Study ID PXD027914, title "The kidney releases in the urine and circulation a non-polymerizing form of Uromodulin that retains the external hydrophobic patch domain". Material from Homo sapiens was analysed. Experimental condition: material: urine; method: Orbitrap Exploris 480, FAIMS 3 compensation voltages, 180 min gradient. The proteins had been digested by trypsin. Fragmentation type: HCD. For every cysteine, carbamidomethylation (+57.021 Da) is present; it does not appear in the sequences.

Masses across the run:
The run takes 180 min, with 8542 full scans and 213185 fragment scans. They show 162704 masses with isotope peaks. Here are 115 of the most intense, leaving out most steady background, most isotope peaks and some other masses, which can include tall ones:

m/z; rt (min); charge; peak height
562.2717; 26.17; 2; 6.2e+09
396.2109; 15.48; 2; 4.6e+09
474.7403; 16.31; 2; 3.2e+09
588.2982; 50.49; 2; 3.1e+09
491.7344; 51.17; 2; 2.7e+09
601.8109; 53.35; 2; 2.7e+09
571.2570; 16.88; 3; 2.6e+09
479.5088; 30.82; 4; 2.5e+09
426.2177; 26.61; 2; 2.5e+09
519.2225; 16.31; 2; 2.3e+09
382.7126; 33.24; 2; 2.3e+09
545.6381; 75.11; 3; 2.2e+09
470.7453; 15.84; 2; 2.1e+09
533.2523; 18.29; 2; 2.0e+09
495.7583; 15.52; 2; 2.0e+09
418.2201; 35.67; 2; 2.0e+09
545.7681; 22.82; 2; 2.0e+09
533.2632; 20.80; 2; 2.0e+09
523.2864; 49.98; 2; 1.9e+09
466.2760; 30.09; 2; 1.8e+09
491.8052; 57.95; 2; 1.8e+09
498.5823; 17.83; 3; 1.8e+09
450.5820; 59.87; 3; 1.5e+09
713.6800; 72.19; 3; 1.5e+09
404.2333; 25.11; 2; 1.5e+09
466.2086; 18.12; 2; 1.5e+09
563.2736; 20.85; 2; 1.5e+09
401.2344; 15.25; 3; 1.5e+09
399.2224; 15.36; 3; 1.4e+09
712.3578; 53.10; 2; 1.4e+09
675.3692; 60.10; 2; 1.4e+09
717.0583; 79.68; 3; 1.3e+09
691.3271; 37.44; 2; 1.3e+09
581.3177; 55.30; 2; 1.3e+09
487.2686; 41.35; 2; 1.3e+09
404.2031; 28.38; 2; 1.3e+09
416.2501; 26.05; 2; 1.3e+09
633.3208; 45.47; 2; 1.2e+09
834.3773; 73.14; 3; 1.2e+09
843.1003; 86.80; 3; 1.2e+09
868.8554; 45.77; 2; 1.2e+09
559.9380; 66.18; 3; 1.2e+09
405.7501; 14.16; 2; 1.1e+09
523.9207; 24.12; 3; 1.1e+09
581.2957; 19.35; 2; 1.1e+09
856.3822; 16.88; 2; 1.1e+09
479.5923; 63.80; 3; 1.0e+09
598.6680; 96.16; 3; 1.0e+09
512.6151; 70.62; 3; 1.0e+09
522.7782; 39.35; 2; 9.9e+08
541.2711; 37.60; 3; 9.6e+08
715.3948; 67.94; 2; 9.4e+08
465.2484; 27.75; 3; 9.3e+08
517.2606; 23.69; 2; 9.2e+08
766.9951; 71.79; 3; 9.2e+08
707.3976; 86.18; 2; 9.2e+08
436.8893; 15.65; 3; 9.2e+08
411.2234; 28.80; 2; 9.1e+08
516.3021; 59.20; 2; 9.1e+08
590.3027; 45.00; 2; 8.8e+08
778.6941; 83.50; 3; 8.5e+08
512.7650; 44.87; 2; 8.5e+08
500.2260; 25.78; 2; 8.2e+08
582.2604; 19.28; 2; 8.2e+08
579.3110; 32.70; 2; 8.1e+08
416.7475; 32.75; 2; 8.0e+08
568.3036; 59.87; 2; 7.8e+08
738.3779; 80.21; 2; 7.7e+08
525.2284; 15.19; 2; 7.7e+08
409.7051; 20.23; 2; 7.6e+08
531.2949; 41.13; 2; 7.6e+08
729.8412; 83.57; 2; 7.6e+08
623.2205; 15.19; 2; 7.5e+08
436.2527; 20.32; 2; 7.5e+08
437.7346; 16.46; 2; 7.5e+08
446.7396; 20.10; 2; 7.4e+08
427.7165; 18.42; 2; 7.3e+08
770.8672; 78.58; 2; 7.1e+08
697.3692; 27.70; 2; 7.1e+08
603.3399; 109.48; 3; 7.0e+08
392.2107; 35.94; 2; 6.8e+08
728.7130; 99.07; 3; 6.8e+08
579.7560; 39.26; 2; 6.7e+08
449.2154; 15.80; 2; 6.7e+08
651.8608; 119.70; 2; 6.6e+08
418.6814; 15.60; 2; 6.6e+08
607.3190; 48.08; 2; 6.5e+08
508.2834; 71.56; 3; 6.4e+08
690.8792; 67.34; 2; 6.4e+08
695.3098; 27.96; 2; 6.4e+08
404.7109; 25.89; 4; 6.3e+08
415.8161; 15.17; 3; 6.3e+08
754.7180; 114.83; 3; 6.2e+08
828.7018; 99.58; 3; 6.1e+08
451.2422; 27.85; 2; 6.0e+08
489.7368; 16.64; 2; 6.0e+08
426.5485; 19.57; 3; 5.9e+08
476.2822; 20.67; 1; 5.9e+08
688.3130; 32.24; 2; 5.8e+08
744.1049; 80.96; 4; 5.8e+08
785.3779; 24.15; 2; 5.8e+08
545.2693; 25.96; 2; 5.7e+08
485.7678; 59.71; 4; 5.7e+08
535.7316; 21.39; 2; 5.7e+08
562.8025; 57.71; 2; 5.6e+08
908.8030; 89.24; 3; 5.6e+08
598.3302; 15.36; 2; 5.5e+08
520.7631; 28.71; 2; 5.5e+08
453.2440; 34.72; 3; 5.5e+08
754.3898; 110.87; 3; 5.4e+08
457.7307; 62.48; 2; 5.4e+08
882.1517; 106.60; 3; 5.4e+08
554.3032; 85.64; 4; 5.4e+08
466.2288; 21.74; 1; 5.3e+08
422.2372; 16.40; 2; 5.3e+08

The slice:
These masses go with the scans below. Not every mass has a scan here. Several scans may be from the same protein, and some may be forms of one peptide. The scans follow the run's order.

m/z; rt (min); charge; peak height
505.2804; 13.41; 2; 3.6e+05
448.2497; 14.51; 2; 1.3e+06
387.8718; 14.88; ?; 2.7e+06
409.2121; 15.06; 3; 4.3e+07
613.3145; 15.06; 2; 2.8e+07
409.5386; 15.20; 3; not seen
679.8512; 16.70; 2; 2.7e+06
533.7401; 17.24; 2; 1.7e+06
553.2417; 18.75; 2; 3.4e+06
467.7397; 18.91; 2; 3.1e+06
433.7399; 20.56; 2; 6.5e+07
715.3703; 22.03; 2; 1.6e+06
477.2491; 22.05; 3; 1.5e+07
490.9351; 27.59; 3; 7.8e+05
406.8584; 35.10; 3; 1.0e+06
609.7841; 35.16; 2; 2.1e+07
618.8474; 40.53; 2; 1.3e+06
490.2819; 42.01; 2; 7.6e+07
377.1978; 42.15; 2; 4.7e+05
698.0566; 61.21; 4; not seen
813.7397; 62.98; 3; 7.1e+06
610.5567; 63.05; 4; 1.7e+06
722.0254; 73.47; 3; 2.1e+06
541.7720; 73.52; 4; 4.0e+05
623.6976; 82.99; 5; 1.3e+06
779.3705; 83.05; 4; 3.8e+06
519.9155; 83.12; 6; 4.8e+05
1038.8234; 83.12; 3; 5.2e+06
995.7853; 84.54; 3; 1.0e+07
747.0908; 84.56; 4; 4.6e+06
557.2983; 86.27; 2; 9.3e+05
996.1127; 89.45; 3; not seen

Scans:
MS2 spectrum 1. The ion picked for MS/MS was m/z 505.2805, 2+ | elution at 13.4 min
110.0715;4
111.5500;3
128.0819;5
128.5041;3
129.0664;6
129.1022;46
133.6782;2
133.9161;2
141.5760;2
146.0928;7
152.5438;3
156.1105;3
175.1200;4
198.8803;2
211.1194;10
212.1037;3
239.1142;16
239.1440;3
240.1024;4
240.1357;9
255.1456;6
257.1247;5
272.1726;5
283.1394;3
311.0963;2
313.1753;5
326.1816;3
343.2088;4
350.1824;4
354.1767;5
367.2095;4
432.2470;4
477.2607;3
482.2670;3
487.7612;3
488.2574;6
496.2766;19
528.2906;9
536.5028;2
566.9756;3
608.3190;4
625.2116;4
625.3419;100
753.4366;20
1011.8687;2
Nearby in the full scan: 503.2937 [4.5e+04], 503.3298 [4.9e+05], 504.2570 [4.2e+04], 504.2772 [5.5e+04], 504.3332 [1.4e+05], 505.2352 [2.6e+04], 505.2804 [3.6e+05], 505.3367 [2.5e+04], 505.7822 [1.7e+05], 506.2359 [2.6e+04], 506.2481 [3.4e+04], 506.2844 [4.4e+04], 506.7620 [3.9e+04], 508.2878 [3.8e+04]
Leading candidate: QQKPGQAPR
P(correct): 0.99
Fragment matches:
* 175.12 = y1
* 239.11 = b2-H2O
* 255.15 = y2-NH3
* 257.12 = b2
* 272.17 = y2
* 283.14 = PGQ internal
* 313.18 = y6++
* 326.18 = y3-NH3
* 343.21 = y3
* 354.18 = PGQA internal
* 367.21 = b3-H2O
* 482.27 = b4
* 496.28 = p-H2O++
* 528.29 = y5
* 608.32 = y6-NH3
* 625.34 = y6
* 753.44 = y7

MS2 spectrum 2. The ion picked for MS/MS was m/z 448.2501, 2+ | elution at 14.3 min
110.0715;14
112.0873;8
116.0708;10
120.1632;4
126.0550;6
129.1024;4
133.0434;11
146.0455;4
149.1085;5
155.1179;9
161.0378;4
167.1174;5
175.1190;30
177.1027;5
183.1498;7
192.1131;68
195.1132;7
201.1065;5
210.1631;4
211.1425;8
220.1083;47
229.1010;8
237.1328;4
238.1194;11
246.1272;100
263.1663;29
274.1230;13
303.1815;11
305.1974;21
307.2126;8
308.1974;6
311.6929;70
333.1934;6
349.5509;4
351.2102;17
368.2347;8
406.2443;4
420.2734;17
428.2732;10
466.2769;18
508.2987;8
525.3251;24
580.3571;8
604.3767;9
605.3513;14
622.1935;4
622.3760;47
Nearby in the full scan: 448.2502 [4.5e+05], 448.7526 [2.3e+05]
Leading candidate: CLPPPRR
P(correct): 0.95
Fragment matches:
* 112.09 = immonium R-NH3
* 133.04 = a1
* 167.12 = PP-CO internal
* 175.12 = y1
* 183.15 = LP-CO internal
* 195.11 = PP internal
* 211.14 = LP internal
* 246.13 = a2
* 263.17 = y4++
* 274.12 = b2
* 303.18 = y5-NH3++
* 308.20 = LPP internal
* 311.69 = y5++
* 368.23 = y6++
* 428.27 = y3
* 508.30 = y4-NH3
* 525.33 = y4
* 605.35 = y5-NH3
* 622.38 = y5

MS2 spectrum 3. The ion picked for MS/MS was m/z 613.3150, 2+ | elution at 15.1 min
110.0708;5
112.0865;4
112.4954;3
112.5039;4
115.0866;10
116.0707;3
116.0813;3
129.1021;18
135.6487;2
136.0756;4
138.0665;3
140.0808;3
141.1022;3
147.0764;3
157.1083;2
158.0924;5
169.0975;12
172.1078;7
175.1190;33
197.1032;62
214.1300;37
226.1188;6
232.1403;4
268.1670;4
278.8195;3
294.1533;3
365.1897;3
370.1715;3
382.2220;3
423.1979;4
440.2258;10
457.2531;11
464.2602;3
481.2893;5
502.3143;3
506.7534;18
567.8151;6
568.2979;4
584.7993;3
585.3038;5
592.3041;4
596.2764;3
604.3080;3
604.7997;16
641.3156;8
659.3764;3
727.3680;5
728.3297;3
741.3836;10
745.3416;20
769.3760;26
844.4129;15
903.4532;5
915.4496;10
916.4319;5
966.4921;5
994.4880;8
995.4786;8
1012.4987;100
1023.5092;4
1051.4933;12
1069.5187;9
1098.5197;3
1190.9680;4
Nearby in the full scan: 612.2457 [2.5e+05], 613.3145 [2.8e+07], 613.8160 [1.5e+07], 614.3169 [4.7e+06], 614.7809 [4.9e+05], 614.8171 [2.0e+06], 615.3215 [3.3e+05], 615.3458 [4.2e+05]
Leading candidate: GRPAVCQPQGR
P(correct): 0.99
Fragment matches:
* 112.09 = immonium R-NH3
* 141.10 = PA-CO internal
* 157.11 = y1-H2O
* 158.09 = y1-NH3
* 169.10 = PA internal
* 175.12 = y1
* 197.10 = b2-NH3
* 214.13 = b2
* 226.12 = QP internal
* 232.14 = y2
* 268.17 = PAV internal
* 294.15 = b3-NH3
* 365.19 = b4-NH3
* 382.22 = b4
* 440.23 = y4-NH3
* 457.25 = y4
* 464.26 = b5-NH3
* 481.29 = b5
* 506.75 = y9++
* 584.80 = y10++
* 585.30 = y5
* 604.31 = p-H2O++
* 604.80 = p-NH3++
* 641.32 = b6
* 741.38 = a7
* 745.34 = y6
* 769.38 = b7
* 844.41 = y7
* 915.45 = y8
* 966.49 = a9
* 994.49 = b9
* 995.48 = y9-NH3
* 1012.50 = y9

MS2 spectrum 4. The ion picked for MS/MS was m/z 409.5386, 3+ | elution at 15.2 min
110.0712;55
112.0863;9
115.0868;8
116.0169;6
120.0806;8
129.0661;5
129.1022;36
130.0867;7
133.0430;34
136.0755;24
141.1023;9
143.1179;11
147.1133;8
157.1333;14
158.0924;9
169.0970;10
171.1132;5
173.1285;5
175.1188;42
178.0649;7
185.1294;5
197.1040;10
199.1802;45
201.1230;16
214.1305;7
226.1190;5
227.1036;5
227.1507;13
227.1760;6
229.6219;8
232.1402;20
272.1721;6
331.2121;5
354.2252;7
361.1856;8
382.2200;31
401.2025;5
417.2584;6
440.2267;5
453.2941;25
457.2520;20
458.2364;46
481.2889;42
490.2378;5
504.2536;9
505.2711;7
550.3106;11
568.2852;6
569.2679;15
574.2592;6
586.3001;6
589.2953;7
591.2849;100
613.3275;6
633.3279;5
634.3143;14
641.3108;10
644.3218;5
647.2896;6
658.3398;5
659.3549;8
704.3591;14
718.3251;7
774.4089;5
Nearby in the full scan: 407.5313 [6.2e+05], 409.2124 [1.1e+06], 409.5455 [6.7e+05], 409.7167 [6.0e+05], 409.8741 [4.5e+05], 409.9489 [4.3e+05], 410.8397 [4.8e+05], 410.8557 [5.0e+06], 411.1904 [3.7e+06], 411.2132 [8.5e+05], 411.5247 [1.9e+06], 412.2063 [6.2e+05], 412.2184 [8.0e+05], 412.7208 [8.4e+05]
Against scan 3, the neutral mass is about 0.98 Da heavier. Recurring here: that scan's b2, b4, b5, y1 and y2. Shifted by that mass: that scan's y4 to 458.24.
Leading candidate: GRPAVCQPQ[+0.9840]GR
P(correct): 0.98
Fragment matches:
* 112.09 = immonium R-NH3
* 133.04 = immonium C(cam)
* 158.09 = y1-NH3
* 175.12 = y1
* 197.10 = b2-NH3
* 214.13 = b2
* 229.62 = y4++
* 232.14 = y2
* 354.23 = a4
* 361.19 = y3
* 382.22 = b4
* 440.23 = y4-H2O
* 453.29 = a5
* 458.24 = y4
* 481.29 = b5
* 569.27 = y5-NH3
* 586.30 = y5

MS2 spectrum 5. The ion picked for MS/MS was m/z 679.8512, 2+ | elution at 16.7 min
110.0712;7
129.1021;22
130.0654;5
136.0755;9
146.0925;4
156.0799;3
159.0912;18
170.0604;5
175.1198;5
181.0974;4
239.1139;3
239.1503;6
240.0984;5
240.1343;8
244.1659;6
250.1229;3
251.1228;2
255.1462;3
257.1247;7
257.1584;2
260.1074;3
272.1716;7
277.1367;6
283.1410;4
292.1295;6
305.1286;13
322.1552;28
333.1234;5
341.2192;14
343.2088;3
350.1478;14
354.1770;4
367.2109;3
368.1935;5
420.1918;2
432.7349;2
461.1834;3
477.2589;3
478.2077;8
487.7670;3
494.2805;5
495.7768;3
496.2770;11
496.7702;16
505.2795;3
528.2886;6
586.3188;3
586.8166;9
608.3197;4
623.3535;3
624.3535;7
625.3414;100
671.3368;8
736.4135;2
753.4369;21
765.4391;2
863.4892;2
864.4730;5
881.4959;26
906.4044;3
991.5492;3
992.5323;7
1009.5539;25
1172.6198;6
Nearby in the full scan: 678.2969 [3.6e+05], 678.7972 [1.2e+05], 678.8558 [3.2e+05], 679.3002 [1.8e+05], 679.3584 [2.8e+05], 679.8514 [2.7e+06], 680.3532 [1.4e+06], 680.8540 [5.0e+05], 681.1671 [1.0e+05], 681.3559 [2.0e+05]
Against scan 1, this peptide measures about 349.14 Da heavier. The peaks in common include scan 1's y1, y2, y3, y5, y6 and y7.
Leading candidate: WYQQKPGQAPR
P(correct): 0.99
Fragment matches:
* 136.08 = immonium Y
* 159.09 = immonium W
* 175.12 = y1
* 255.15 = y2-NH3
* 257.12 = QQ internal
* 257.16 = QK internal
* 272.17 = y2
* 283.14 = PGQ internal
* 292.13 = YQ internal
* 322.16 = a2
* 343.21 = y3
* 350.15 = b2
* 354.18 = PGQA internal
* 432.73 = y8-NH3++
* 461.18 = b3-NH3
* 478.21 = b3
* 496.77 = y9-NH3++
* 505.28 = y9++
* 528.29 = y5
* 586.82 = y10++
* 608.32 = y6-NH3
* 625.34 = y6
* 671.34 = p-NH3++
* 736.41 = y7-NH3
* 753.44 = y7
* 864.47 = y8-NH3
* 881.50 = y8
* 992.53 = y9-NH3
* 1009.55 = y9
* 1172.62 = y10

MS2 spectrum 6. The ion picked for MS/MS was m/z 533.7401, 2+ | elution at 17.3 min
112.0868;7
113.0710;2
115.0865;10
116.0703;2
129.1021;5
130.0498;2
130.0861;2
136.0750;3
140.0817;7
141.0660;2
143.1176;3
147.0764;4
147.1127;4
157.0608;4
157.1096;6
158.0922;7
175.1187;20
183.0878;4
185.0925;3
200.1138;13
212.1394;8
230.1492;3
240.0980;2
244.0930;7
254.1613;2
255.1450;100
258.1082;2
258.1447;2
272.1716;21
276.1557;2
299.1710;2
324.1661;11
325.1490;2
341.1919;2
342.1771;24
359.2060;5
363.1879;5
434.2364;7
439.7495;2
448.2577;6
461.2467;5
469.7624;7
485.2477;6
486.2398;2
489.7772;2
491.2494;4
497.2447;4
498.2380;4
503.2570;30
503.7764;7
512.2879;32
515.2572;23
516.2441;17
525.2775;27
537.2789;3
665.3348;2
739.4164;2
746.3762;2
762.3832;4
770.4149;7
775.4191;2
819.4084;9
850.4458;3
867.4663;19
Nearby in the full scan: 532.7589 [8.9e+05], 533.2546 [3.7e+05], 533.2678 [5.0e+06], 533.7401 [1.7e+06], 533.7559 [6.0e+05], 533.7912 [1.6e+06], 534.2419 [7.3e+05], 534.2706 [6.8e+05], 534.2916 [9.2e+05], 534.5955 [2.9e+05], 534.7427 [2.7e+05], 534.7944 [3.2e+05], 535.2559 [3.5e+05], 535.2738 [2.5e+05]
Leading candidate: SCGPQFQSR
P(correct): 0.85
Runners-up: another sequence or form 0.15
Fragment matches:
* 112.09 = immonium R-NH3
* 157.11 = y1-H2O
* 158.09 = y1-NH3
* 175.12 = y1
* 324.17 = y5-H2O++
* 537.28 = y4
* 665.33 = y5
* 762.38 = y6
* 819.41 = y7

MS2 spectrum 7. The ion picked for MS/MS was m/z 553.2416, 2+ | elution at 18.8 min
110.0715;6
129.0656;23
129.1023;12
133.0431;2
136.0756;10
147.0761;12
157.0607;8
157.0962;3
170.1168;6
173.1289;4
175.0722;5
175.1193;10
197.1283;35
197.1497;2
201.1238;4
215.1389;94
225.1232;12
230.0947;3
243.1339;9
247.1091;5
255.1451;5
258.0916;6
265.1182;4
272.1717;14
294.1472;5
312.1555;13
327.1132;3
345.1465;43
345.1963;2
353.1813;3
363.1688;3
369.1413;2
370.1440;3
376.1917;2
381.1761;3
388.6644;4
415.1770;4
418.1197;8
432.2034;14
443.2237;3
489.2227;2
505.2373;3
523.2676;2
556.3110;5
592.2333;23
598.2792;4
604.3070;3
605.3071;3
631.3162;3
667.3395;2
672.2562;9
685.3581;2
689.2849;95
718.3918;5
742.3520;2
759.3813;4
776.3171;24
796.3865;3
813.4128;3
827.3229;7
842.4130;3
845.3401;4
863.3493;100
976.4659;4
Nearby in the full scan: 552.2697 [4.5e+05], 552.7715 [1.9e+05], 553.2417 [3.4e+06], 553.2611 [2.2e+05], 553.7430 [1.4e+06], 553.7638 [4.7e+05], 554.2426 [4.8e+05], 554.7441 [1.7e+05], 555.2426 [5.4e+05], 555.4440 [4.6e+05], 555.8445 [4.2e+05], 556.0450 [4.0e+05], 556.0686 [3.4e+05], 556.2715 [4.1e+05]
Leading candidate: EISSPCCPR
P(correct): 0.99
Fragment matches:
* 133.04 = immonium C(cam)
* 147.08 = SS-CO internal
* 157.06 = SS-H2O internal
* 173.13 = IS-CO internal
* 175.07 = SS internal
* 175.12 = y1
* 201.12 = IS internal
* 215.14 = a2
* 225.12 = b2-H2O
* 230.09 = PC-CO internal
* 243.13 = b2
* 255.15 = y2-NH3
* 258.09 = PC internal
* 272.17 = y2
* 312.16 = b3-H2O
* 345.15 = y5++
* 388.66 = y6++
* 415.18 = y3-NH3
* 418.12 = PCC internal
* 432.20 = y3
* 592.23 = y4
* 672.26 = y5-NH3
* 689.28 = y5
* 776.32 = y6
* 845.34 = y7-H2O
* 863.35 = y7

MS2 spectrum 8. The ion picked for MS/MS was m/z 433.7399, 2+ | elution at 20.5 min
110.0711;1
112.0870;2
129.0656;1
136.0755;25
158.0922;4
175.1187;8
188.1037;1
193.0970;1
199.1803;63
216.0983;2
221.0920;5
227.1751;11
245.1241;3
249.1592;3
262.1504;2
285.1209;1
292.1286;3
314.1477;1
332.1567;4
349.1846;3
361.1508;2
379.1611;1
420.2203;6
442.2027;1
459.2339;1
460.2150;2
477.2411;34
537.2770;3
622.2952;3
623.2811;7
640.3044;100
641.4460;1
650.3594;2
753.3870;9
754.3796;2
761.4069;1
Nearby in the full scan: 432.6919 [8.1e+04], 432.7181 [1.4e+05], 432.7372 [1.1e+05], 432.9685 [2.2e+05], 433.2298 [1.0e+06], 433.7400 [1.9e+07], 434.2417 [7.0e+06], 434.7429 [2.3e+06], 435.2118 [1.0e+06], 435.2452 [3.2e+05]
Leading candidate: LIYGASSR
P(correct): 0.99
Fragment matches:
* 112.09 = immonium R-NH3
* 129.07 = GA internal
* 136.08 = immonium Y
* 158.09 = y1-NH3
* 175.12 = y1
* 193.10 = YG-CO internal
* 199.18 = a2
* 216.10 = GAS internal
* 221.09 = YG internal
* 227.18 = b2
* 245.12 = y2-NH3
* 262.15 = y2
* 292.13 = YGA internal
* 332.16 = y3-NH3
* 349.18 = y3
* 379.16 = YGAS internal
* 420.22 = y4
* 459.23 = y5-H2O
* 460.22 = y5-NH3
* 477.24 = y5
* 622.30 = y6-H2O
* 623.28 = y6-NH3
* 640.30 = y6
* 753.39 = y7

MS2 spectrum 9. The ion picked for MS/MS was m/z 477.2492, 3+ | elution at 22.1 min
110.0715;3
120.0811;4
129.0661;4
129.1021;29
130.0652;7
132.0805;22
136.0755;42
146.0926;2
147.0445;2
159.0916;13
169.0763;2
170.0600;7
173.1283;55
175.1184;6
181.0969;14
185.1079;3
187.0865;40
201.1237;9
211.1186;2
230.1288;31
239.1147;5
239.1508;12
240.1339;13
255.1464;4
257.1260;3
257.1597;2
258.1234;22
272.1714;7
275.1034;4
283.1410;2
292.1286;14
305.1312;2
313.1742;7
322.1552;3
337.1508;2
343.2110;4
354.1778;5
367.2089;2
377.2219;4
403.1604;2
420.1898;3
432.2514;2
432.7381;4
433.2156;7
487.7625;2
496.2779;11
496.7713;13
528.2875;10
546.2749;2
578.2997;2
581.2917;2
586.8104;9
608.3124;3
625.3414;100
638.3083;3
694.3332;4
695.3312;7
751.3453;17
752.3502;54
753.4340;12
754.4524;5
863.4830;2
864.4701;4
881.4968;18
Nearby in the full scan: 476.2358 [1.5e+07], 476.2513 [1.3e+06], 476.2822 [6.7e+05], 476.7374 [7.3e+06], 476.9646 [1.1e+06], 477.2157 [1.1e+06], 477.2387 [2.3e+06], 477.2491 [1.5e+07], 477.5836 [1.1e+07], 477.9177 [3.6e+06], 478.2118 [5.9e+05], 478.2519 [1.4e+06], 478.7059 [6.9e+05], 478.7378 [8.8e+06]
Compared with scan 5, the neutral mass is about 71.04 Da heavier. The peaks in common include scan 5's y1, y2, y3, y5, y6, y7, y8 and y10++.
Leading candidate: AWYQQKPGQAPR
P(correct): 0.98
Fragment matches:
* 136.08 = immonium Y
* 159.09 = immonium W
* 175.12 = y1
* 230.13 = a2
* 255.15 = y2-NH3
* 257.13 = QQ internal
* 257.16 = QK internal
* 258.12 = b2
* 272.17 = y2
* 283.14 = PGQ internal
* 292.13 = YQ internal
* 313.17 = y6++
* 343.21 = y3
* 354.18 = PGQA internal
* 377.22 = y7++
* 420.19 = YQQ internal
* 432.74 = y8-NH3++
* 496.77 = y9-NH3++
* 528.29 = y5
* 578.30 = y10-NH3++
* 586.81 = y10++
* 608.31 = y6-NH3
* 625.34 = y6
* 753.43 = y7
* 864.47 = y8-NH3
* 881.50 = y8

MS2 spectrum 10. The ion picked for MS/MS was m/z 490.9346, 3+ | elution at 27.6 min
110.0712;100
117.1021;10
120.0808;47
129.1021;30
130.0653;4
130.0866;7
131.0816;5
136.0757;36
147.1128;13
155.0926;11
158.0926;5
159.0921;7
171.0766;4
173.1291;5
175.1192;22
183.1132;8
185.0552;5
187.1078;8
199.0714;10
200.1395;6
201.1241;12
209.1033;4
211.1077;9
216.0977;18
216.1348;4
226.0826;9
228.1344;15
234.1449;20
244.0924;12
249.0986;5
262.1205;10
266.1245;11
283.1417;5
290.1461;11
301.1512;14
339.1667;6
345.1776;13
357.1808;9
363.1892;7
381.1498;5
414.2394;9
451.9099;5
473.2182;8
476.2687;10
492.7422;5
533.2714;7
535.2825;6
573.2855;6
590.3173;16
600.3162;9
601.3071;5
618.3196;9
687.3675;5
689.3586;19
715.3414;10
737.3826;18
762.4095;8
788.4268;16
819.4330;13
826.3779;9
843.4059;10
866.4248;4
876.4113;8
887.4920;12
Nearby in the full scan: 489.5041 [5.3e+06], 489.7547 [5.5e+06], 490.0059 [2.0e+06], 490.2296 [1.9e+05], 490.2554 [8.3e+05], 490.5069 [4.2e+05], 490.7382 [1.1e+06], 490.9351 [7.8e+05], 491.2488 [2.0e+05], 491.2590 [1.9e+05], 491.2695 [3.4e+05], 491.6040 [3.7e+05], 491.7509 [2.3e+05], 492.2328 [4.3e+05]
Leading candidate: VQEVQVVGVKDDR
P(correct): 0.99
Fragment matches:
* 158.09 = y1-NH3
* 175.12 = y1
* 200.14 = a2
* 211.11 = b2-NH3
* 228.13 = b2
* 290.15 = y2
* 339.17 = b3-H2O
* 357.18 = b3
* 533.27 = y4
* 689.36 = y6
* 788.43 = y7
* 887.49 = y8

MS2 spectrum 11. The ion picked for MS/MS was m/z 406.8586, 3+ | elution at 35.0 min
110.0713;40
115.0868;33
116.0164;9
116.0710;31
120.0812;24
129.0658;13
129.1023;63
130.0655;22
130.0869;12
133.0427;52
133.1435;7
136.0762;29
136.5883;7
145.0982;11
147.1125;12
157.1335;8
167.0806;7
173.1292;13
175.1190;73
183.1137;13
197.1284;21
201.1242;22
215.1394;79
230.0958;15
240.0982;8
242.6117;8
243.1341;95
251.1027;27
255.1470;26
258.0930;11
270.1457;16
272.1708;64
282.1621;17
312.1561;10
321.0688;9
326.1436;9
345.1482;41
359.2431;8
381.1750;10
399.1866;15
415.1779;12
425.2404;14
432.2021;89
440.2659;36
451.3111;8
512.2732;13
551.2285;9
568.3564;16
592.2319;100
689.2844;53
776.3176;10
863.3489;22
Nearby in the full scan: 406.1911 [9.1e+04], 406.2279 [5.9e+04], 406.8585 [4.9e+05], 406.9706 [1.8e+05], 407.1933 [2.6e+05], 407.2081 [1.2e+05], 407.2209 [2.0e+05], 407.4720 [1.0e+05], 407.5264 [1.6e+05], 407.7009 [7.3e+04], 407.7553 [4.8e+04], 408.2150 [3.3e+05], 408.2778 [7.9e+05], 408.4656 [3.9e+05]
Against scan 7, the neutral mass is about 113.09 Da heavier. Recurring here: that scan's y1, y2, y3, y4, y5, y5++, y6 and y7.
Leading candidate: IEISSPCCPR
P(correct): 0.99
Fragment matches:
* 133.04 = immonium C(cam)
* 136.59 = y2++
* 173.13 = IS-CO internal
* 175.12 = y1
* 183.11 = IS-H2O internal
* 201.12 = IS internal
* 215.14 = a2
* 243.13 = b2
* 255.15 = y2-NH3
* 272.17 = y2
* 321.07 = CC internal
* 345.15 = y5++
* 415.18 = y3-NH3
* 425.24 = b4-H2O
* 432.20 = y3
* 512.27 = b5-H2O
* 592.23 = y4
* 689.28 = y5
* 776.32 = y6
* 863.35 = y7

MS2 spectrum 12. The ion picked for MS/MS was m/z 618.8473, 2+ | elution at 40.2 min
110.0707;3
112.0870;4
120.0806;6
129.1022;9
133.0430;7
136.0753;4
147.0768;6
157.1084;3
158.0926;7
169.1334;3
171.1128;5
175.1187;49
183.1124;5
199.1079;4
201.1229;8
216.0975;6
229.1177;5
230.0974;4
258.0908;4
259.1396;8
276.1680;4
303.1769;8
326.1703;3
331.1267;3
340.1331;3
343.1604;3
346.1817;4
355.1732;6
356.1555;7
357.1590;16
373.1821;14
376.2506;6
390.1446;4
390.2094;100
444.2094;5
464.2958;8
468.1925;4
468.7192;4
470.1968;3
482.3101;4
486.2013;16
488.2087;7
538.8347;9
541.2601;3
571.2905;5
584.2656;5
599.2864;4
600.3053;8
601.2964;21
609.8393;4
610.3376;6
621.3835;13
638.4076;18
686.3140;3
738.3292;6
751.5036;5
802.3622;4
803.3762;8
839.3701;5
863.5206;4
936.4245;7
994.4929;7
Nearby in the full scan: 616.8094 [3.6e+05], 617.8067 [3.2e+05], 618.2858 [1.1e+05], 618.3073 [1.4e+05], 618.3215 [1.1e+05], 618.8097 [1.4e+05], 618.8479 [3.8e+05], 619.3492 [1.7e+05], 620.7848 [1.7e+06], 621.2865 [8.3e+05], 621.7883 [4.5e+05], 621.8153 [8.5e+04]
Leading candidate: CPVEIPPIRR
P(correct): 0.99
Fragment matches:
* 112.09 = immonium R-NH3
* 133.04 = a1
* 157.11 = y1-H2O
* 158.09 = y1-NH3
* 175.12 = y1
* 230.10 = a2
* 258.09 = b2
* 326.17 = PVE internal
* 357.16 = b3
* 376.25 = y6++
* 464.30 = PPIR internal
* 468.19 = b4-H2O
* 486.20 = b4
* 538.83 = y9++
* 571.29 = a5
* 599.29 = b5
* 609.84 = p-H2O++
* 610.34 = p-NH3++
* 621.38 = y5-NH3
* 638.41 = y5

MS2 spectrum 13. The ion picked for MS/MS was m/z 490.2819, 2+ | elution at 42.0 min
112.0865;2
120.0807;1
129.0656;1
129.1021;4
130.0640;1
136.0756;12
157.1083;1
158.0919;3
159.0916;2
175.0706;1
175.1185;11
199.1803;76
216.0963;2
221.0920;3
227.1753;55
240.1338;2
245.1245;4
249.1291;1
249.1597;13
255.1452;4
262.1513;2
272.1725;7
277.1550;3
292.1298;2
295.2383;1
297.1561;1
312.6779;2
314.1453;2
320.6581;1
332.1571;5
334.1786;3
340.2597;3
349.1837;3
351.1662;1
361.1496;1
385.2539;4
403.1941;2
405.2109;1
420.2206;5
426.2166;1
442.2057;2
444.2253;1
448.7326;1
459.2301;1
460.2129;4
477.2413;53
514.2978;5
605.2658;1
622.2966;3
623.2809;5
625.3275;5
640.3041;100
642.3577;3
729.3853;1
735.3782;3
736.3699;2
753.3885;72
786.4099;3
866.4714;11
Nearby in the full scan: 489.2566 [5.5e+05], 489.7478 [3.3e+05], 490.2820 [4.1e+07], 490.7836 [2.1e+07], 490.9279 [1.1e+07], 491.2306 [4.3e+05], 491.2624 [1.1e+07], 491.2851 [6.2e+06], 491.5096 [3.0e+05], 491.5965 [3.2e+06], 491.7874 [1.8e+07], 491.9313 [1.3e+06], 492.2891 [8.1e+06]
Compared with scan 8, the neutral mass is about 113.08 Da heavier. Recurring here: scan 8's b2, y1, y2, y3, y4, y5, y6 and y7.
Leading candidate: LLIYGASSR
P(correct): 0.99
Fragment matches:
* 112.09 = immonium R-NH3
* 129.07 = GA internal
* 136.08 = immonium Y
* 157.11 = y1-H2O
* 158.09 = y1-NH3
* 175.07 = SS internal
* 175.12 = y1
* 199.18 = a2
* 216.10 = GAS internal
* 221.09 = YG internal
* 227.18 = b2
* 245.12 = y2-NH3
* 249.16 = IY-CO internal
* 262.15 = y2
* 277.16 = IY internal
* 292.13 = YGA internal
* 320.66 = y6++
* 332.16 = y3-NH3
* 334.18 = IYG internal
* 340.26 = b3
* 349.18 = y3
* 403.19 = y4-NH3
* 405.21 = IYGA internal
* 420.22 = y4
* 459.23 = y5-H2O
* 460.21 = y5-NH3
* 477.24 = y5
* 622.30 = y6-H2O
* 623.28 = y6-NH3
* 640.30 = y6
* 735.38 = y7-H2O
* 753.39 = y7
* 866.47 = y8

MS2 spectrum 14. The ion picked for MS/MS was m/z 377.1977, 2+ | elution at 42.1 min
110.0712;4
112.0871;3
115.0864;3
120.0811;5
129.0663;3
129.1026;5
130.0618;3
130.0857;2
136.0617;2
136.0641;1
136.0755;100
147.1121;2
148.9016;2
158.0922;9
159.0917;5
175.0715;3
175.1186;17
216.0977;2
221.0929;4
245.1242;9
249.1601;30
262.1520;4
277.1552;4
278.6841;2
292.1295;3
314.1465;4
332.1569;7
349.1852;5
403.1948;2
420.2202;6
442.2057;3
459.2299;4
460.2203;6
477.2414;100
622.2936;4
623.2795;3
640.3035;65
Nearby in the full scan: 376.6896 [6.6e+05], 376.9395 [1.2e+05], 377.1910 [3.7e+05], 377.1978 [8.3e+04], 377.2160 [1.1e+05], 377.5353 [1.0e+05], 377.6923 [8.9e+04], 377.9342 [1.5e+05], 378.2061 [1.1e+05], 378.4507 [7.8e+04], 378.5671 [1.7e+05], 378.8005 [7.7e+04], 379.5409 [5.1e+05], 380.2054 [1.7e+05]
Compared with scan 8, this peptide measures about 113.08 Da lighter. The peaks in common include that scan's y1, y2, y3, y4, y5 and y6.
Leading candidate: IYGASSR
P(correct): 0.99
Fragment matches:
* 112.09 = immonium R-NH3
* 129.07 = GA internal
* 136.08 = immonium Y
* 158.09 = y1-NH3
* 175.07 = SS internal
* 175.12 = y1
* 216.10 = GAS internal
* 221.09 = YG internal
* 245.12 = y2-NH3
* 249.16 = a2
* 262.15 = y2
* 277.16 = b2
* 292.13 = YGA internal
* 332.16 = y3-NH3
* 349.19 = y3
* 403.19 = y4-NH3
* 420.22 = y4
* 459.23 = y5-H2O
* 460.22 = y5-NH3
* 477.24 = y5
* 622.29 = y6-H2O
* 623.28 = y6-NH3
* 640.30 = y6

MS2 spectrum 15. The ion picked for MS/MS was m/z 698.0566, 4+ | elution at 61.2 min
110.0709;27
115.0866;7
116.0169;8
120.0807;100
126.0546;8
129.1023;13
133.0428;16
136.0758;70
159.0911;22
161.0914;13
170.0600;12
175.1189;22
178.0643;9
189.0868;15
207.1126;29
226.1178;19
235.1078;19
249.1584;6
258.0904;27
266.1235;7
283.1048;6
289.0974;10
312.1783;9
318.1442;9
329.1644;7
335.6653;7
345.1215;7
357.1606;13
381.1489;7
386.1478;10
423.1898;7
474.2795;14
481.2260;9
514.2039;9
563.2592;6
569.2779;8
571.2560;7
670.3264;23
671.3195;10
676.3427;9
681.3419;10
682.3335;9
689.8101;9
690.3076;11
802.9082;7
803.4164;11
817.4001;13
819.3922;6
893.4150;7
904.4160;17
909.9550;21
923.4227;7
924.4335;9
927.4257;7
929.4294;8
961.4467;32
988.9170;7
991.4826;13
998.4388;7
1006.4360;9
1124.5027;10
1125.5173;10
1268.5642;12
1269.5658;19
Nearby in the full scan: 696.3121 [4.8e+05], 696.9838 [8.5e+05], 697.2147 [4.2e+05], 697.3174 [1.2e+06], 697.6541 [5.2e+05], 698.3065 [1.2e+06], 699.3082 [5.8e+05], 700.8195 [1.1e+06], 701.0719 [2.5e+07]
Leading candidate: TSFSPCVPQCQTQGSYGSFTEQHR
P(correct): 0.90
Fragment matches:
* 110.07 = immonium H
* 120.08 = immonium F
* 133.04 = immonium C(cam)
* 136.08 = immonium Y
* 161.09 = a2
* 175.12 = y1
* 189.09 = b2
* 207.11 = SF-CO internal
* 226.12 = PQ internal
* 235.11 = SF internal
* 258.09 = PC internal
* 266.12 = QH internal
* 289.10 = QC internal
* 312.18 = y2
* 318.14 = b3-H2O
* 335.67 = y5++
* 345.12 = SPC internal
* 357.16 = PCV internal
* 386.15 = PQC internal
* 423.19 = b4
* 481.23 = y8++
* 514.20 = PQCQ internal
* 569.28 = y4
* 670.33 = y5
* 689.81 = y12-H2O++
* 690.31 = y12-NH3++
* 817.40 = y6
* 904.42 = y7
* 961.45 = y8
* 1124.50 = y9
* 1268.56 = y11

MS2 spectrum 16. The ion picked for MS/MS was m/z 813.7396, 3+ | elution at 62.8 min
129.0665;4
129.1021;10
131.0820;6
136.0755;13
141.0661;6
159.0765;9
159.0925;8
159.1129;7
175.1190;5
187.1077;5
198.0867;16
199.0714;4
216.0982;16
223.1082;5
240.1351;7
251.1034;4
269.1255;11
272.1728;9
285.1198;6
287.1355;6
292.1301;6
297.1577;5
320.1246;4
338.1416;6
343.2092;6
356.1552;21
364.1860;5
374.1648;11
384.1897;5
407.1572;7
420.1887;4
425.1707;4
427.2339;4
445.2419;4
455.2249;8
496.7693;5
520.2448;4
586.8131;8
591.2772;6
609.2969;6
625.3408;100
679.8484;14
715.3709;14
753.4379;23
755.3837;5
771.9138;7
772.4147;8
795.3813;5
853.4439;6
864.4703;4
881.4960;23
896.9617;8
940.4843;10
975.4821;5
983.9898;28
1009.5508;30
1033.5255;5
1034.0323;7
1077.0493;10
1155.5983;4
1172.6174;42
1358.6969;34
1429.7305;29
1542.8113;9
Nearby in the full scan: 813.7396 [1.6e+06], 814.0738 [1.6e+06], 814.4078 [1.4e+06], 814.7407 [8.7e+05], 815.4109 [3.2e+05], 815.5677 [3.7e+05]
Against scan 9, the neutral mass is about 1009.47 Da heavier. Shared peaks include that scan's y1, y2, y3, y6, y7, y8 and y10++.
Leading candidate: ASQSVSSSYLAWYQQKPGQAPR
P(correct): 0.99
Fragment matches:
* 131.08 = a2
* 136.08 = immonium Y
* 141.07 = b2-H2O
* 159.08 = b2
* 159.09 = immonium W
* 159.11 = SV-CO internal
* 175.12 = y1
* 187.11 = SV internal
* 198.09 = SQ-H2O internal
* 216.10 = SQ internal
* 223.11 = SY-CO internal
* 251.10 = SY internal
* 269.13 = b3-H2O
* 272.17 = y2
* 287.14 = b3
* 292.13 = YQ internal
* 297.16 = QAP internal
* 343.21 = y3
* 356.16 = b4-H2O
* 364.19 = SYL internal
* 374.16 = b4
* 420.19 = YQQ internal
* 455.22 = b5-H2O
* 496.77 = y9-NH3++
* 586.81 = y10++
* 625.34 = y6
* 679.85 = y11++
* 715.37 = y12++
* 753.44 = y7
* 771.91 = y13++
* 772.41 = y13++ isotope
* 853.44 = y14++
* 864.47 = y8-NH3
* 881.50 = y8
* 896.96 = y15++
* 940.48 = y16++
* 975.48 = y17-NH3++
* 983.99 = y17++
* 1009.55 = y9
* 1033.53 = y18++
* 1034.03 = y18++ isotope
* 1077.05 = y19++
* 1155.60 = y10-NH3
* 1172.62 = y10
* 1358.70 = y11
* 1429.73 = y12
* 1542.81 = y13

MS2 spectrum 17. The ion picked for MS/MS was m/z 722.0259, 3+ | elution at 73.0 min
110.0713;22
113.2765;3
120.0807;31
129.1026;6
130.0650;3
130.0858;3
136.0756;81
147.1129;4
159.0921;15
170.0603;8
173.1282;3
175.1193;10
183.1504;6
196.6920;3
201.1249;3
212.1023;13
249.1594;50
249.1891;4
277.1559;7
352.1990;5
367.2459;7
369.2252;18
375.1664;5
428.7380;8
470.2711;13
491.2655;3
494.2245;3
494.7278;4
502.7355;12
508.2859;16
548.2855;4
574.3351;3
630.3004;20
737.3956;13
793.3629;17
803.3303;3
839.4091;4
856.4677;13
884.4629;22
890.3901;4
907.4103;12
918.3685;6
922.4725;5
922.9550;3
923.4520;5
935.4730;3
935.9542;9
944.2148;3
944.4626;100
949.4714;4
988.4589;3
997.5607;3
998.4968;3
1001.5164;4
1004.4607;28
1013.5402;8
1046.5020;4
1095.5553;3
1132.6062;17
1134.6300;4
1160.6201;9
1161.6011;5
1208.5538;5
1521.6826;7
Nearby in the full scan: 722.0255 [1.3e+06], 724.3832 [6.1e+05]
Leading candidate: YLPLRPSEGFPNYCTPPR
P(correct): 0.99
Fragment matches:
* 120.08 = immonium F
* 136.08 = immonium Y
* 175.12 = y1
* 212.10 = PN internal
* 249.16 = a2
* 277.16 = b2
* 352.20 = y3-NH3
* 367.25 = PLR internal
* 369.23 = y3
* 375.17 = PNY internal
* 470.27 = y4
* 494.22 = y8-NH3++
* 502.74 = y8++
* 630.30 = y5
* 793.36 = y6
* 839.41 = y14++
* 890.39 = y7-NH3
* 907.41 = y7
* 935.47 = y16-H2O++
* 935.95 = y16-NH3++
* 944.46 = y16++
* 1004.46 = y8
* 1013.54 = b9
* 1160.62 = b10
* 1208.55 = y10
* 1521.68 = y13

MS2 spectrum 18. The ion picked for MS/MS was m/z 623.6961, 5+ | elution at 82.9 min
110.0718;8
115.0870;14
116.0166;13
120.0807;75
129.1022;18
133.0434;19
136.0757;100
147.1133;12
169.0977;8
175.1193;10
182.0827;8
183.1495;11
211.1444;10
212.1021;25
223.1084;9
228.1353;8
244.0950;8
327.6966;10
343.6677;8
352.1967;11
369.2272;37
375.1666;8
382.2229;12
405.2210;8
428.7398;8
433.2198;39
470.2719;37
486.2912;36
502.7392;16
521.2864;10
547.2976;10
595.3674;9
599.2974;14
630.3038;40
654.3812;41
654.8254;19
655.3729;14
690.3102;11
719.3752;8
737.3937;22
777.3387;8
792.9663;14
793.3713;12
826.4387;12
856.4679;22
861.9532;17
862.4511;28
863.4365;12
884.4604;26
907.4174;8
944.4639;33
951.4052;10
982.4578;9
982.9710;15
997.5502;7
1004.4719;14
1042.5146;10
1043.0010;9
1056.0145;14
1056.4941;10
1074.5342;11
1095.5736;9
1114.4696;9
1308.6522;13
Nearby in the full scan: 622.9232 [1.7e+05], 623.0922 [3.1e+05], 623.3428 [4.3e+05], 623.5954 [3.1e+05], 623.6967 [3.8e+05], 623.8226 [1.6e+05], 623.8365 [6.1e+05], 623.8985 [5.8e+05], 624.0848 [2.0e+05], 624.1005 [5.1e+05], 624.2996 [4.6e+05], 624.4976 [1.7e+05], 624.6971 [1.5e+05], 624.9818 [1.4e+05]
Relative to scan 17, the neutral mass is about 950.39 Da heavier. Shared peaks include scan 17's y3, y4, y5, y6, y7, y8, y8++ and y16++.
Leading candidate: RFEPCSSSYLPLRPSEGFPNYCTPPR
P(correct): 0.99
Fragment matches:
* 120.08 = immonium F
* 133.04 = immonium C(cam)
* 136.08 = immonium Y
* 175.12 = y1
* 183.15 = LP-CO internal
* 211.14 = LP internal
* 212.10 = PN internal
* 352.20 = y3-NH3
* 369.23 = y3
* 375.17 = PNY internal
* 405.22 = a3
* 433.22 = b3
* 470.27 = y4
* 502.74 = y8++
* 630.30 = y5
* 690.31 = b5
* 777.34 = b6
* 793.37 = y6
* 907.42 = y7
* 944.46 = y16++
* 951.41 = b8
* 982.46 = b17++
* 1004.47 = y8
* 1056.01 = b18++
* 1114.47 = b9

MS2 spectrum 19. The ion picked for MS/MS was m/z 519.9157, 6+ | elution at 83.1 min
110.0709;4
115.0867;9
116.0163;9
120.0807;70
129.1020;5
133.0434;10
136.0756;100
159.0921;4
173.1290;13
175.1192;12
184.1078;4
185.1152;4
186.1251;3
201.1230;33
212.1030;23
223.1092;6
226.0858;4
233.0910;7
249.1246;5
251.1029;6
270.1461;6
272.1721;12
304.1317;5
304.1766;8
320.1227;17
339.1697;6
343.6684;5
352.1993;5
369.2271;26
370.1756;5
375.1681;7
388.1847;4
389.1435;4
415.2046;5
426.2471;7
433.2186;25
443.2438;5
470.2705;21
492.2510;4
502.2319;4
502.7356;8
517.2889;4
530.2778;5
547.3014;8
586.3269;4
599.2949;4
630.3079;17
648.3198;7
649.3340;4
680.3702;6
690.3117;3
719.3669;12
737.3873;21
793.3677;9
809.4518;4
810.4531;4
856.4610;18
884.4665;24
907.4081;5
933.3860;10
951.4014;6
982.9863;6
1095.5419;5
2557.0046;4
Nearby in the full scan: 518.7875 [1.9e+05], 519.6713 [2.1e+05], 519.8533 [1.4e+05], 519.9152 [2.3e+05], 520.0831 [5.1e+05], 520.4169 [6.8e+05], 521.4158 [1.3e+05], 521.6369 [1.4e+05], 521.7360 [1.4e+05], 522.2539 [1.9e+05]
The same neutral mass as scan 18, at another charge and at about the same time. Recurring here: that scan's b8, y1, y3, y4, y5, y6, y7 and y8++.
Leading candidate: RFEPCSSSYLPLRPSEGFPNYCTPPR
P(correct): 0.99
Fragment matches:
* 120.08 = immonium F
* 133.04 = immonium C(cam)
* 136.08 = immonium Y
* 175.12 = y1
* 184.11 = PN-CO internal
* 185.12 = y3++
* 212.10 = PN internal
* 223.11 = SY-CO internal
* 233.09 = SY-H2O internal
* 251.10 = SY internal
* 272.17 = y2
* 304.18 = b2
* 352.20 = y3-NH3
* 369.23 = y3
* 375.17 = PNY internal
* 388.18 = y6-H2O++
* 415.20 = b3-H2O
* 433.22 = b3
* 470.27 = y4
* 502.74 = y8++
* 530.28 = b4
* 630.31 = y5
* 680.37 = PLRPSE internal
* 690.31 = b5
* 793.37 = y6
* 907.41 = y7
* 933.39 = b8-H2O
* 951.40 = b8
* 1095.54 = b19-H2O++

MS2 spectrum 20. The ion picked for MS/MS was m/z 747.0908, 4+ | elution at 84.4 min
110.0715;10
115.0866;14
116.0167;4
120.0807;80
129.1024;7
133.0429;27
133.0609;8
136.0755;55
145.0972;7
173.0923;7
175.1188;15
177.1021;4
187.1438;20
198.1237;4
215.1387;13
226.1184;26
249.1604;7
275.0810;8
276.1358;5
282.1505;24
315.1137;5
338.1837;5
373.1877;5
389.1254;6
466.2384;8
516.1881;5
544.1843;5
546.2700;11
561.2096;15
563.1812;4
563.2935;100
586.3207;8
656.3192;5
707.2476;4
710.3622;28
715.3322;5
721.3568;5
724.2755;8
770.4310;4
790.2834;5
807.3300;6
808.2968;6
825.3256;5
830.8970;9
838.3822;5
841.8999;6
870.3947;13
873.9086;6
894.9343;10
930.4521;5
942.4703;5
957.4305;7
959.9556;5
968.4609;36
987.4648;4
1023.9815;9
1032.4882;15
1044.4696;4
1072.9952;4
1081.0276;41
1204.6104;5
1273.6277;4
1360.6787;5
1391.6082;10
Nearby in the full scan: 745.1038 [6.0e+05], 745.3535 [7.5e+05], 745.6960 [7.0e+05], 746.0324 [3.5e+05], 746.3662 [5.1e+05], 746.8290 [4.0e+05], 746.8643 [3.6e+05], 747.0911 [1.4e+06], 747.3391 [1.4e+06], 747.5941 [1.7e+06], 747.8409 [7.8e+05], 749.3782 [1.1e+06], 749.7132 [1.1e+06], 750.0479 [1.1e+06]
Leading candidate: ATCNNYTPQFQLRPSYSSCFPQYR
P(correct): 0.99
Fragment matches:
* 120.08 = immonium F
* 133.04 = immonium C(cam)
* 136.08 = immonium Y
* 145.10 = a2
* 173.09 = b2
* 175.12 = y1
* 198.12 = PQ-CO internal
* 226.12 = PQ internal
* 275.08 = CN internal
* 276.14 = QF internal
* 282.15 = y4++
* 315.11 = b3-H2O
* 338.18 = y2
* 373.19 = PQF internal
* 389.13 = CNN internal
* 466.24 = y3
* 544.18 = b5-NH3
* 546.27 = y4-NH3
* 561.21 = b5
* 563.29 = y4
* 707.25 = b6-NH3
* 710.36 = y5
* 724.28 = b6
* 770.43 = PQFQLR internal
* 808.30 = b7-NH3
* 825.33 = b7
* 830.90 = y13++
* 870.39 = y6
* 894.93 = y14++
* 957.43 = y7
* 959.96 = y15-NH3++
* 968.46 = y15++
* 1023.98 = y16-NH3++
* 1032.49 = y16++
* 1044.47 = y8
* 1081.03 = y17++
* 1391.61 = y11

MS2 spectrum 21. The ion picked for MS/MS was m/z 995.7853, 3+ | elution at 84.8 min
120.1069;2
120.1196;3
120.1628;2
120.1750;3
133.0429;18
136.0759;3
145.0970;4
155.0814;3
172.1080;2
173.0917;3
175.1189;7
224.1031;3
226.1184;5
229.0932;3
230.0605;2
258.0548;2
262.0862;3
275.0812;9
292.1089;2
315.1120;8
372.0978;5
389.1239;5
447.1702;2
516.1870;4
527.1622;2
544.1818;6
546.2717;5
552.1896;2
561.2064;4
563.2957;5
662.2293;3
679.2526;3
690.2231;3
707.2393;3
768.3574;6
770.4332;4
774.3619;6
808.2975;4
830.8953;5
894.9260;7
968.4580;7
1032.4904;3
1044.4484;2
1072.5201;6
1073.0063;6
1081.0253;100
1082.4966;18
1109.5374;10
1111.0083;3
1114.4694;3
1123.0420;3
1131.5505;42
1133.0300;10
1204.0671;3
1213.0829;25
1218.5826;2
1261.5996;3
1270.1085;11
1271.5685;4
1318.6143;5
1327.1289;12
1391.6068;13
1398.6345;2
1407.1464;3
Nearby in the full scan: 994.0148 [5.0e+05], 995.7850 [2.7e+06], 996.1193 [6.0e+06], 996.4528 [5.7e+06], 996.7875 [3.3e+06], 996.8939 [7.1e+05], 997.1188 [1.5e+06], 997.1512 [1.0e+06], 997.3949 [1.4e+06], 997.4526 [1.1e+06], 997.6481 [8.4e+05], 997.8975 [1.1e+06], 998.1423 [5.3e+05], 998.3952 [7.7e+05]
The same neutral mass as scan 20, at another charge and at about the same time. Shared peaks include scan 20's y4, y8, y11, y13++, y14++, y15++, y16++ and y17++.
Leading candidate: ATCNNYTPQFQLRPSYSSCFPQYR
P(correct): 0.99
Fragment matches:
* 133.04 = immonium C(cam)
* 136.08 = immonium Y
* 145.10 = a2
* 155.08 = b2-H2O
* 173.09 = b2
* 175.12 = y1
* 226.12 = PQ internal
* 229.09 = NN internal
* 262.09 = TC internal
* 275.08 = CN internal
* 315.11 = b3-H2O
* 389.12 = CNN internal
* 447.17 = b4
* 544.18 = b5-NH3
* 546.27 = y4-NH3
* 552.19 = CNNY internal
* 561.21 = b5
* 563.30 = y4
* 707.24 = b6-NH3
* 770.43 = PQFQLR internal
* 774.36 = y12++
* 808.30 = b7-NH3
* 830.90 = y13++
* 894.93 = y14++
* 968.46 = y15++
* 1032.49 = y16++
* 1044.45 = y8
* 1072.52 = y17-NH3++
* 1081.03 = y17++
* 1123.04 = y18-NH3++
* 1131.55 = y18++
* 1204.07 = y19-H2O++
* 1213.08 = y19++
* 1261.60 = y20-NH3++
* 1270.11 = y20++
* 1318.61 = y21-NH3++
* 1327.13 = y21++
* 1391.61 = y11
* 1398.63 = y22-NH3++
* 1407.15 = y22++

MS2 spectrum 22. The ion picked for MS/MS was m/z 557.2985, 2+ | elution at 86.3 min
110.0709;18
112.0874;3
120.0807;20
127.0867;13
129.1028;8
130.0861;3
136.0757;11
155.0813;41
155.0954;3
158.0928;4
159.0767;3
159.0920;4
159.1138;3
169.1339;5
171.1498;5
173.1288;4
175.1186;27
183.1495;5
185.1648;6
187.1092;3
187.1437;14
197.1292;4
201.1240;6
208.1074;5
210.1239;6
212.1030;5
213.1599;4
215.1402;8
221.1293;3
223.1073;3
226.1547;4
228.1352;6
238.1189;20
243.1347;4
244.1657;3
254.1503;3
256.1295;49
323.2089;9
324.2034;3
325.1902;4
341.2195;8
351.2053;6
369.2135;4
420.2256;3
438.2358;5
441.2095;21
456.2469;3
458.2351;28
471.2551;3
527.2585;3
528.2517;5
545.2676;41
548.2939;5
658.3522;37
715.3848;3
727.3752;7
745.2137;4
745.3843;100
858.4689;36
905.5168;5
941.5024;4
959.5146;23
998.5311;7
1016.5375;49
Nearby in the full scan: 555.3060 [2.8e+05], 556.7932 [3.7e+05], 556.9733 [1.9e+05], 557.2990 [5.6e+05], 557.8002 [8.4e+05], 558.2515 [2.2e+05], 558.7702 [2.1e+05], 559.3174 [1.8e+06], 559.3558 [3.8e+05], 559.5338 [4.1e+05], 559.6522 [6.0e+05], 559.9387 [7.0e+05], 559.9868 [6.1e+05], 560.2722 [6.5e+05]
Leading candidate: PGTLSLSPGER
P(correct): 0.99
Fragment matches:
* 112.09 = immonium R-NH3
* 127.09 = a2
* 155.08 = b2
* 158.09 = y1-NH3
* 159.08 = GT internal
* 173.13 = LS-CO internal
* 175.12 = y1
* 187.14 = TL-CO internal
* 197.13 = TL-H2O internal
* 201.12 = LS internal
* 215.14 = TL internal
* 228.14 = a3
* 238.12 = b3-H2O
* 256.13 = b3
* 341.22 = a4
* 351.21 = b4-H2O
* 369.21 = b4
* 438.24 = b5-H2O
* 441.21 = y4-NH3
* 456.25 = b5
* 458.24 = y4
* 471.26 = y9-H2O++
* 527.26 = y5-H2O
* 545.27 = y5
* 548.29 = p-H2O++
* 658.35 = y6
* 727.38 = y7-H2O
* 745.38 = y7
* 858.47 = y8
* 941.50 = y9-H2O
* 959.51 = y9
* 998.53 = y10-H2O
* 1016.54 = y10

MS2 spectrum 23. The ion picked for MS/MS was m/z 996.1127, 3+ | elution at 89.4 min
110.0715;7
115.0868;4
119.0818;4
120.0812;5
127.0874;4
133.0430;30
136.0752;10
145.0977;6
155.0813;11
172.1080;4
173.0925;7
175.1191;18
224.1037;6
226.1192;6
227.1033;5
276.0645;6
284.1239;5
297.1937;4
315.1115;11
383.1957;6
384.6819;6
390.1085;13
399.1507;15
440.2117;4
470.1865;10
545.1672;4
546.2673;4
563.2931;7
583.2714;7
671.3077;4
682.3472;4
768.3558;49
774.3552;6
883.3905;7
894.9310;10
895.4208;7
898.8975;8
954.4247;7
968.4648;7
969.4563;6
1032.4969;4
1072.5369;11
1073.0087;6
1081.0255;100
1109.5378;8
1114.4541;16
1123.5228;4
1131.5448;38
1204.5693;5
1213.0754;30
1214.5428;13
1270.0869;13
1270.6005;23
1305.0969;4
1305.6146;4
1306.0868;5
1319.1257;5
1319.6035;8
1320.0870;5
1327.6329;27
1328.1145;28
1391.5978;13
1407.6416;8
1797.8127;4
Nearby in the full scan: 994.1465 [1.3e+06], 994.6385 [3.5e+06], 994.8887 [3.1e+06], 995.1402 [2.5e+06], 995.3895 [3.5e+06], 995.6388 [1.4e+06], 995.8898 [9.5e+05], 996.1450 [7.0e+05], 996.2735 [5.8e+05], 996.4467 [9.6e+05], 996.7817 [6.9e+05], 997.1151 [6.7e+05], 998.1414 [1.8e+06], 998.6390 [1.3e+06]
Compared with scan 20, the neutral mass is about 0.98 Da heavier. The peaks in common include that scan's b2, y1, y4, y11, y14++, y15++, y16++ and y17++.
Leading candidate: ATCNN[+0.9840]YTPQFQLRPSYSSCFPQYR
P(correct): 0.50
Runners-up: ATCN[+0.9840]NYTPQFQLRPSYSSCFPQYR 0.45
Localization is not certain.
Fragment matches under the best match:
* 120.08 = immonium F
* 133.04 = immonium C(cam)
* 136.08 = immonium Y
* 145.10 = a2
* 155.08 = b2-H2O
* 173.09 = b2
* 175.12 = y1
* 226.12 = PQ internal
* 315.11 = b3-H2O
* 390.11 = CNN[+0.9840] internal
* 545.17 = b5-NH3
* 546.27 = y4-NH3
* 563.29 = y4
* 774.36 = y12++
* 894.93 = y14++
* 968.46 = y15++
* 1032.50 = y16++
* 1081.03 = y17++
* 1131.54 = y18++
* 1204.57 = y19-NH3++
* 1213.08 = y19++
* 1270.60 = y20++
* 1327.63 = y21++
* 1391.60 = y11
* 1407.64 = y22++

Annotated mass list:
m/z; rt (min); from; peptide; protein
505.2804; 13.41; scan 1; QQKPGQAPR; IGKV3-20 (or a close relative)
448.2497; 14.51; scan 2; CLPPPRR; KPRP (or a close relative), a contaminant
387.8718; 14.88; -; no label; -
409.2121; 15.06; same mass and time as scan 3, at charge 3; GRPAVCQPQGR; KPRP (or a close relative), a contaminant
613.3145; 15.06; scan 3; GRPAVCQPQGR; KPRP (or a close relative), a contaminant
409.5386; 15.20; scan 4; GRPAVCQPQ[+0.9840]GR; KPRP (or a close relative), a contaminant
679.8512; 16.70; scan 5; WYQQKPGQAPR; IGKV3-20 (or a close relative)
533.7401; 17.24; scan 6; SCGPQFQSR; KPRP (or a close relative), a contaminant
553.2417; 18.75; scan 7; EISSPCCPR; KPRP (or a close relative), a contaminant
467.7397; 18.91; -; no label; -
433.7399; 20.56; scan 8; LIYGASSR; IGKV3-20
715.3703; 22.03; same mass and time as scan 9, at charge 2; AWYQQKPGQAPR; IGKV3-20 (or a close relative)
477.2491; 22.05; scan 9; AWYQQKPGQAPR; IGKV3-20 (or a close relative)
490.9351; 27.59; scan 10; VQEVQVVGVKDDR; ACSF2
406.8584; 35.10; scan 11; IEISSPCCPR; KPRP (or a close relative), a contaminant
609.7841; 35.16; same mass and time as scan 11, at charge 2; IEISSPCCPR; KPRP (or a close relative), a contaminant
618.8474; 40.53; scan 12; CPVEIPPIRR; KPRP (or a close relative), a contaminant
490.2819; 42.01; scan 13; LLIYGASSR; IGKV3-20
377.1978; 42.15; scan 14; IYGASSR; IGKV3-20
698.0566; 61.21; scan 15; TSFSPCVPQCQTQGSYGSFTEQHR; KPRP (or a close relative), a contaminant
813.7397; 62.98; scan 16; ASQSVSSSYLAWYQQKPGQAPR; IGKV3-20
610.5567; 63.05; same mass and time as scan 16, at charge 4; ASQSVSSSYLAWYQQKPGQAPR; IGKV3-20
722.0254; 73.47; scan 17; YLPLRPSEGFPNYCTPPR; KPRP (or a close relative), a contaminant
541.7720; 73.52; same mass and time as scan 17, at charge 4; YLPLRPSEGFPNYCTPPR; KPRP (or a close relative), a contaminant
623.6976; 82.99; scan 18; RFEPCSSSYLPLRPSEGFPNYCTPPR; KPRP (or a close relative), a contaminant
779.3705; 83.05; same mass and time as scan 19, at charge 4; RFEPCSSSYLPLRPSEGFPNYCTPPR; KPRP (or a close relative), a contaminant
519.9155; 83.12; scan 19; RFEPCSSSYLPLRPSEGFPNYCTPPR; KPRP (or a close relative), a contaminant
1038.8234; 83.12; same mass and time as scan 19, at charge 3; RFEPCSSSYLPLRPSEGFPNYCTPPR; KPRP (or a close relative), a contaminant
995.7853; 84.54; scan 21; ATCNNYTPQFQLRPSYSSCFPQYR; KPRP (or a close relative), a contaminant
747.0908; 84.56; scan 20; ATCNNYTPQFQLRPSYSSCFPQYR; KPRP (or a close relative), a contaminant
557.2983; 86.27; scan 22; PGTLSLSPGER; IGKV3-20
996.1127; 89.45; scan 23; ATCNN[+0.9840]YTPQFQLRPSYSSCFPQYR (site uncertain); KPRP (or a close relative), a contaminant

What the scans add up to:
- Scans 1, 5, 8, 9, 13, 14, 16 and 22: 8 peptides of Immunoglobulin kappa variable 3-20 (IGKV3-20, P01619). These scans cover residues 28-38 and 45-75 of its 116 residues. 3 of the peptides could also come from a close relative.
- Scans 2, 3, 4, 6, 7, 11, 12, 15, 17, 18, 19, 20, 21 and 23: 10 peptides of Keratinocyte proline-rich protein (KPRP, Q5T749), a common contaminant. These scans cover residues 167-177, 190-222, 225-248, 255-261, 274-299, 327-336 and 343-352 of its 579 residues.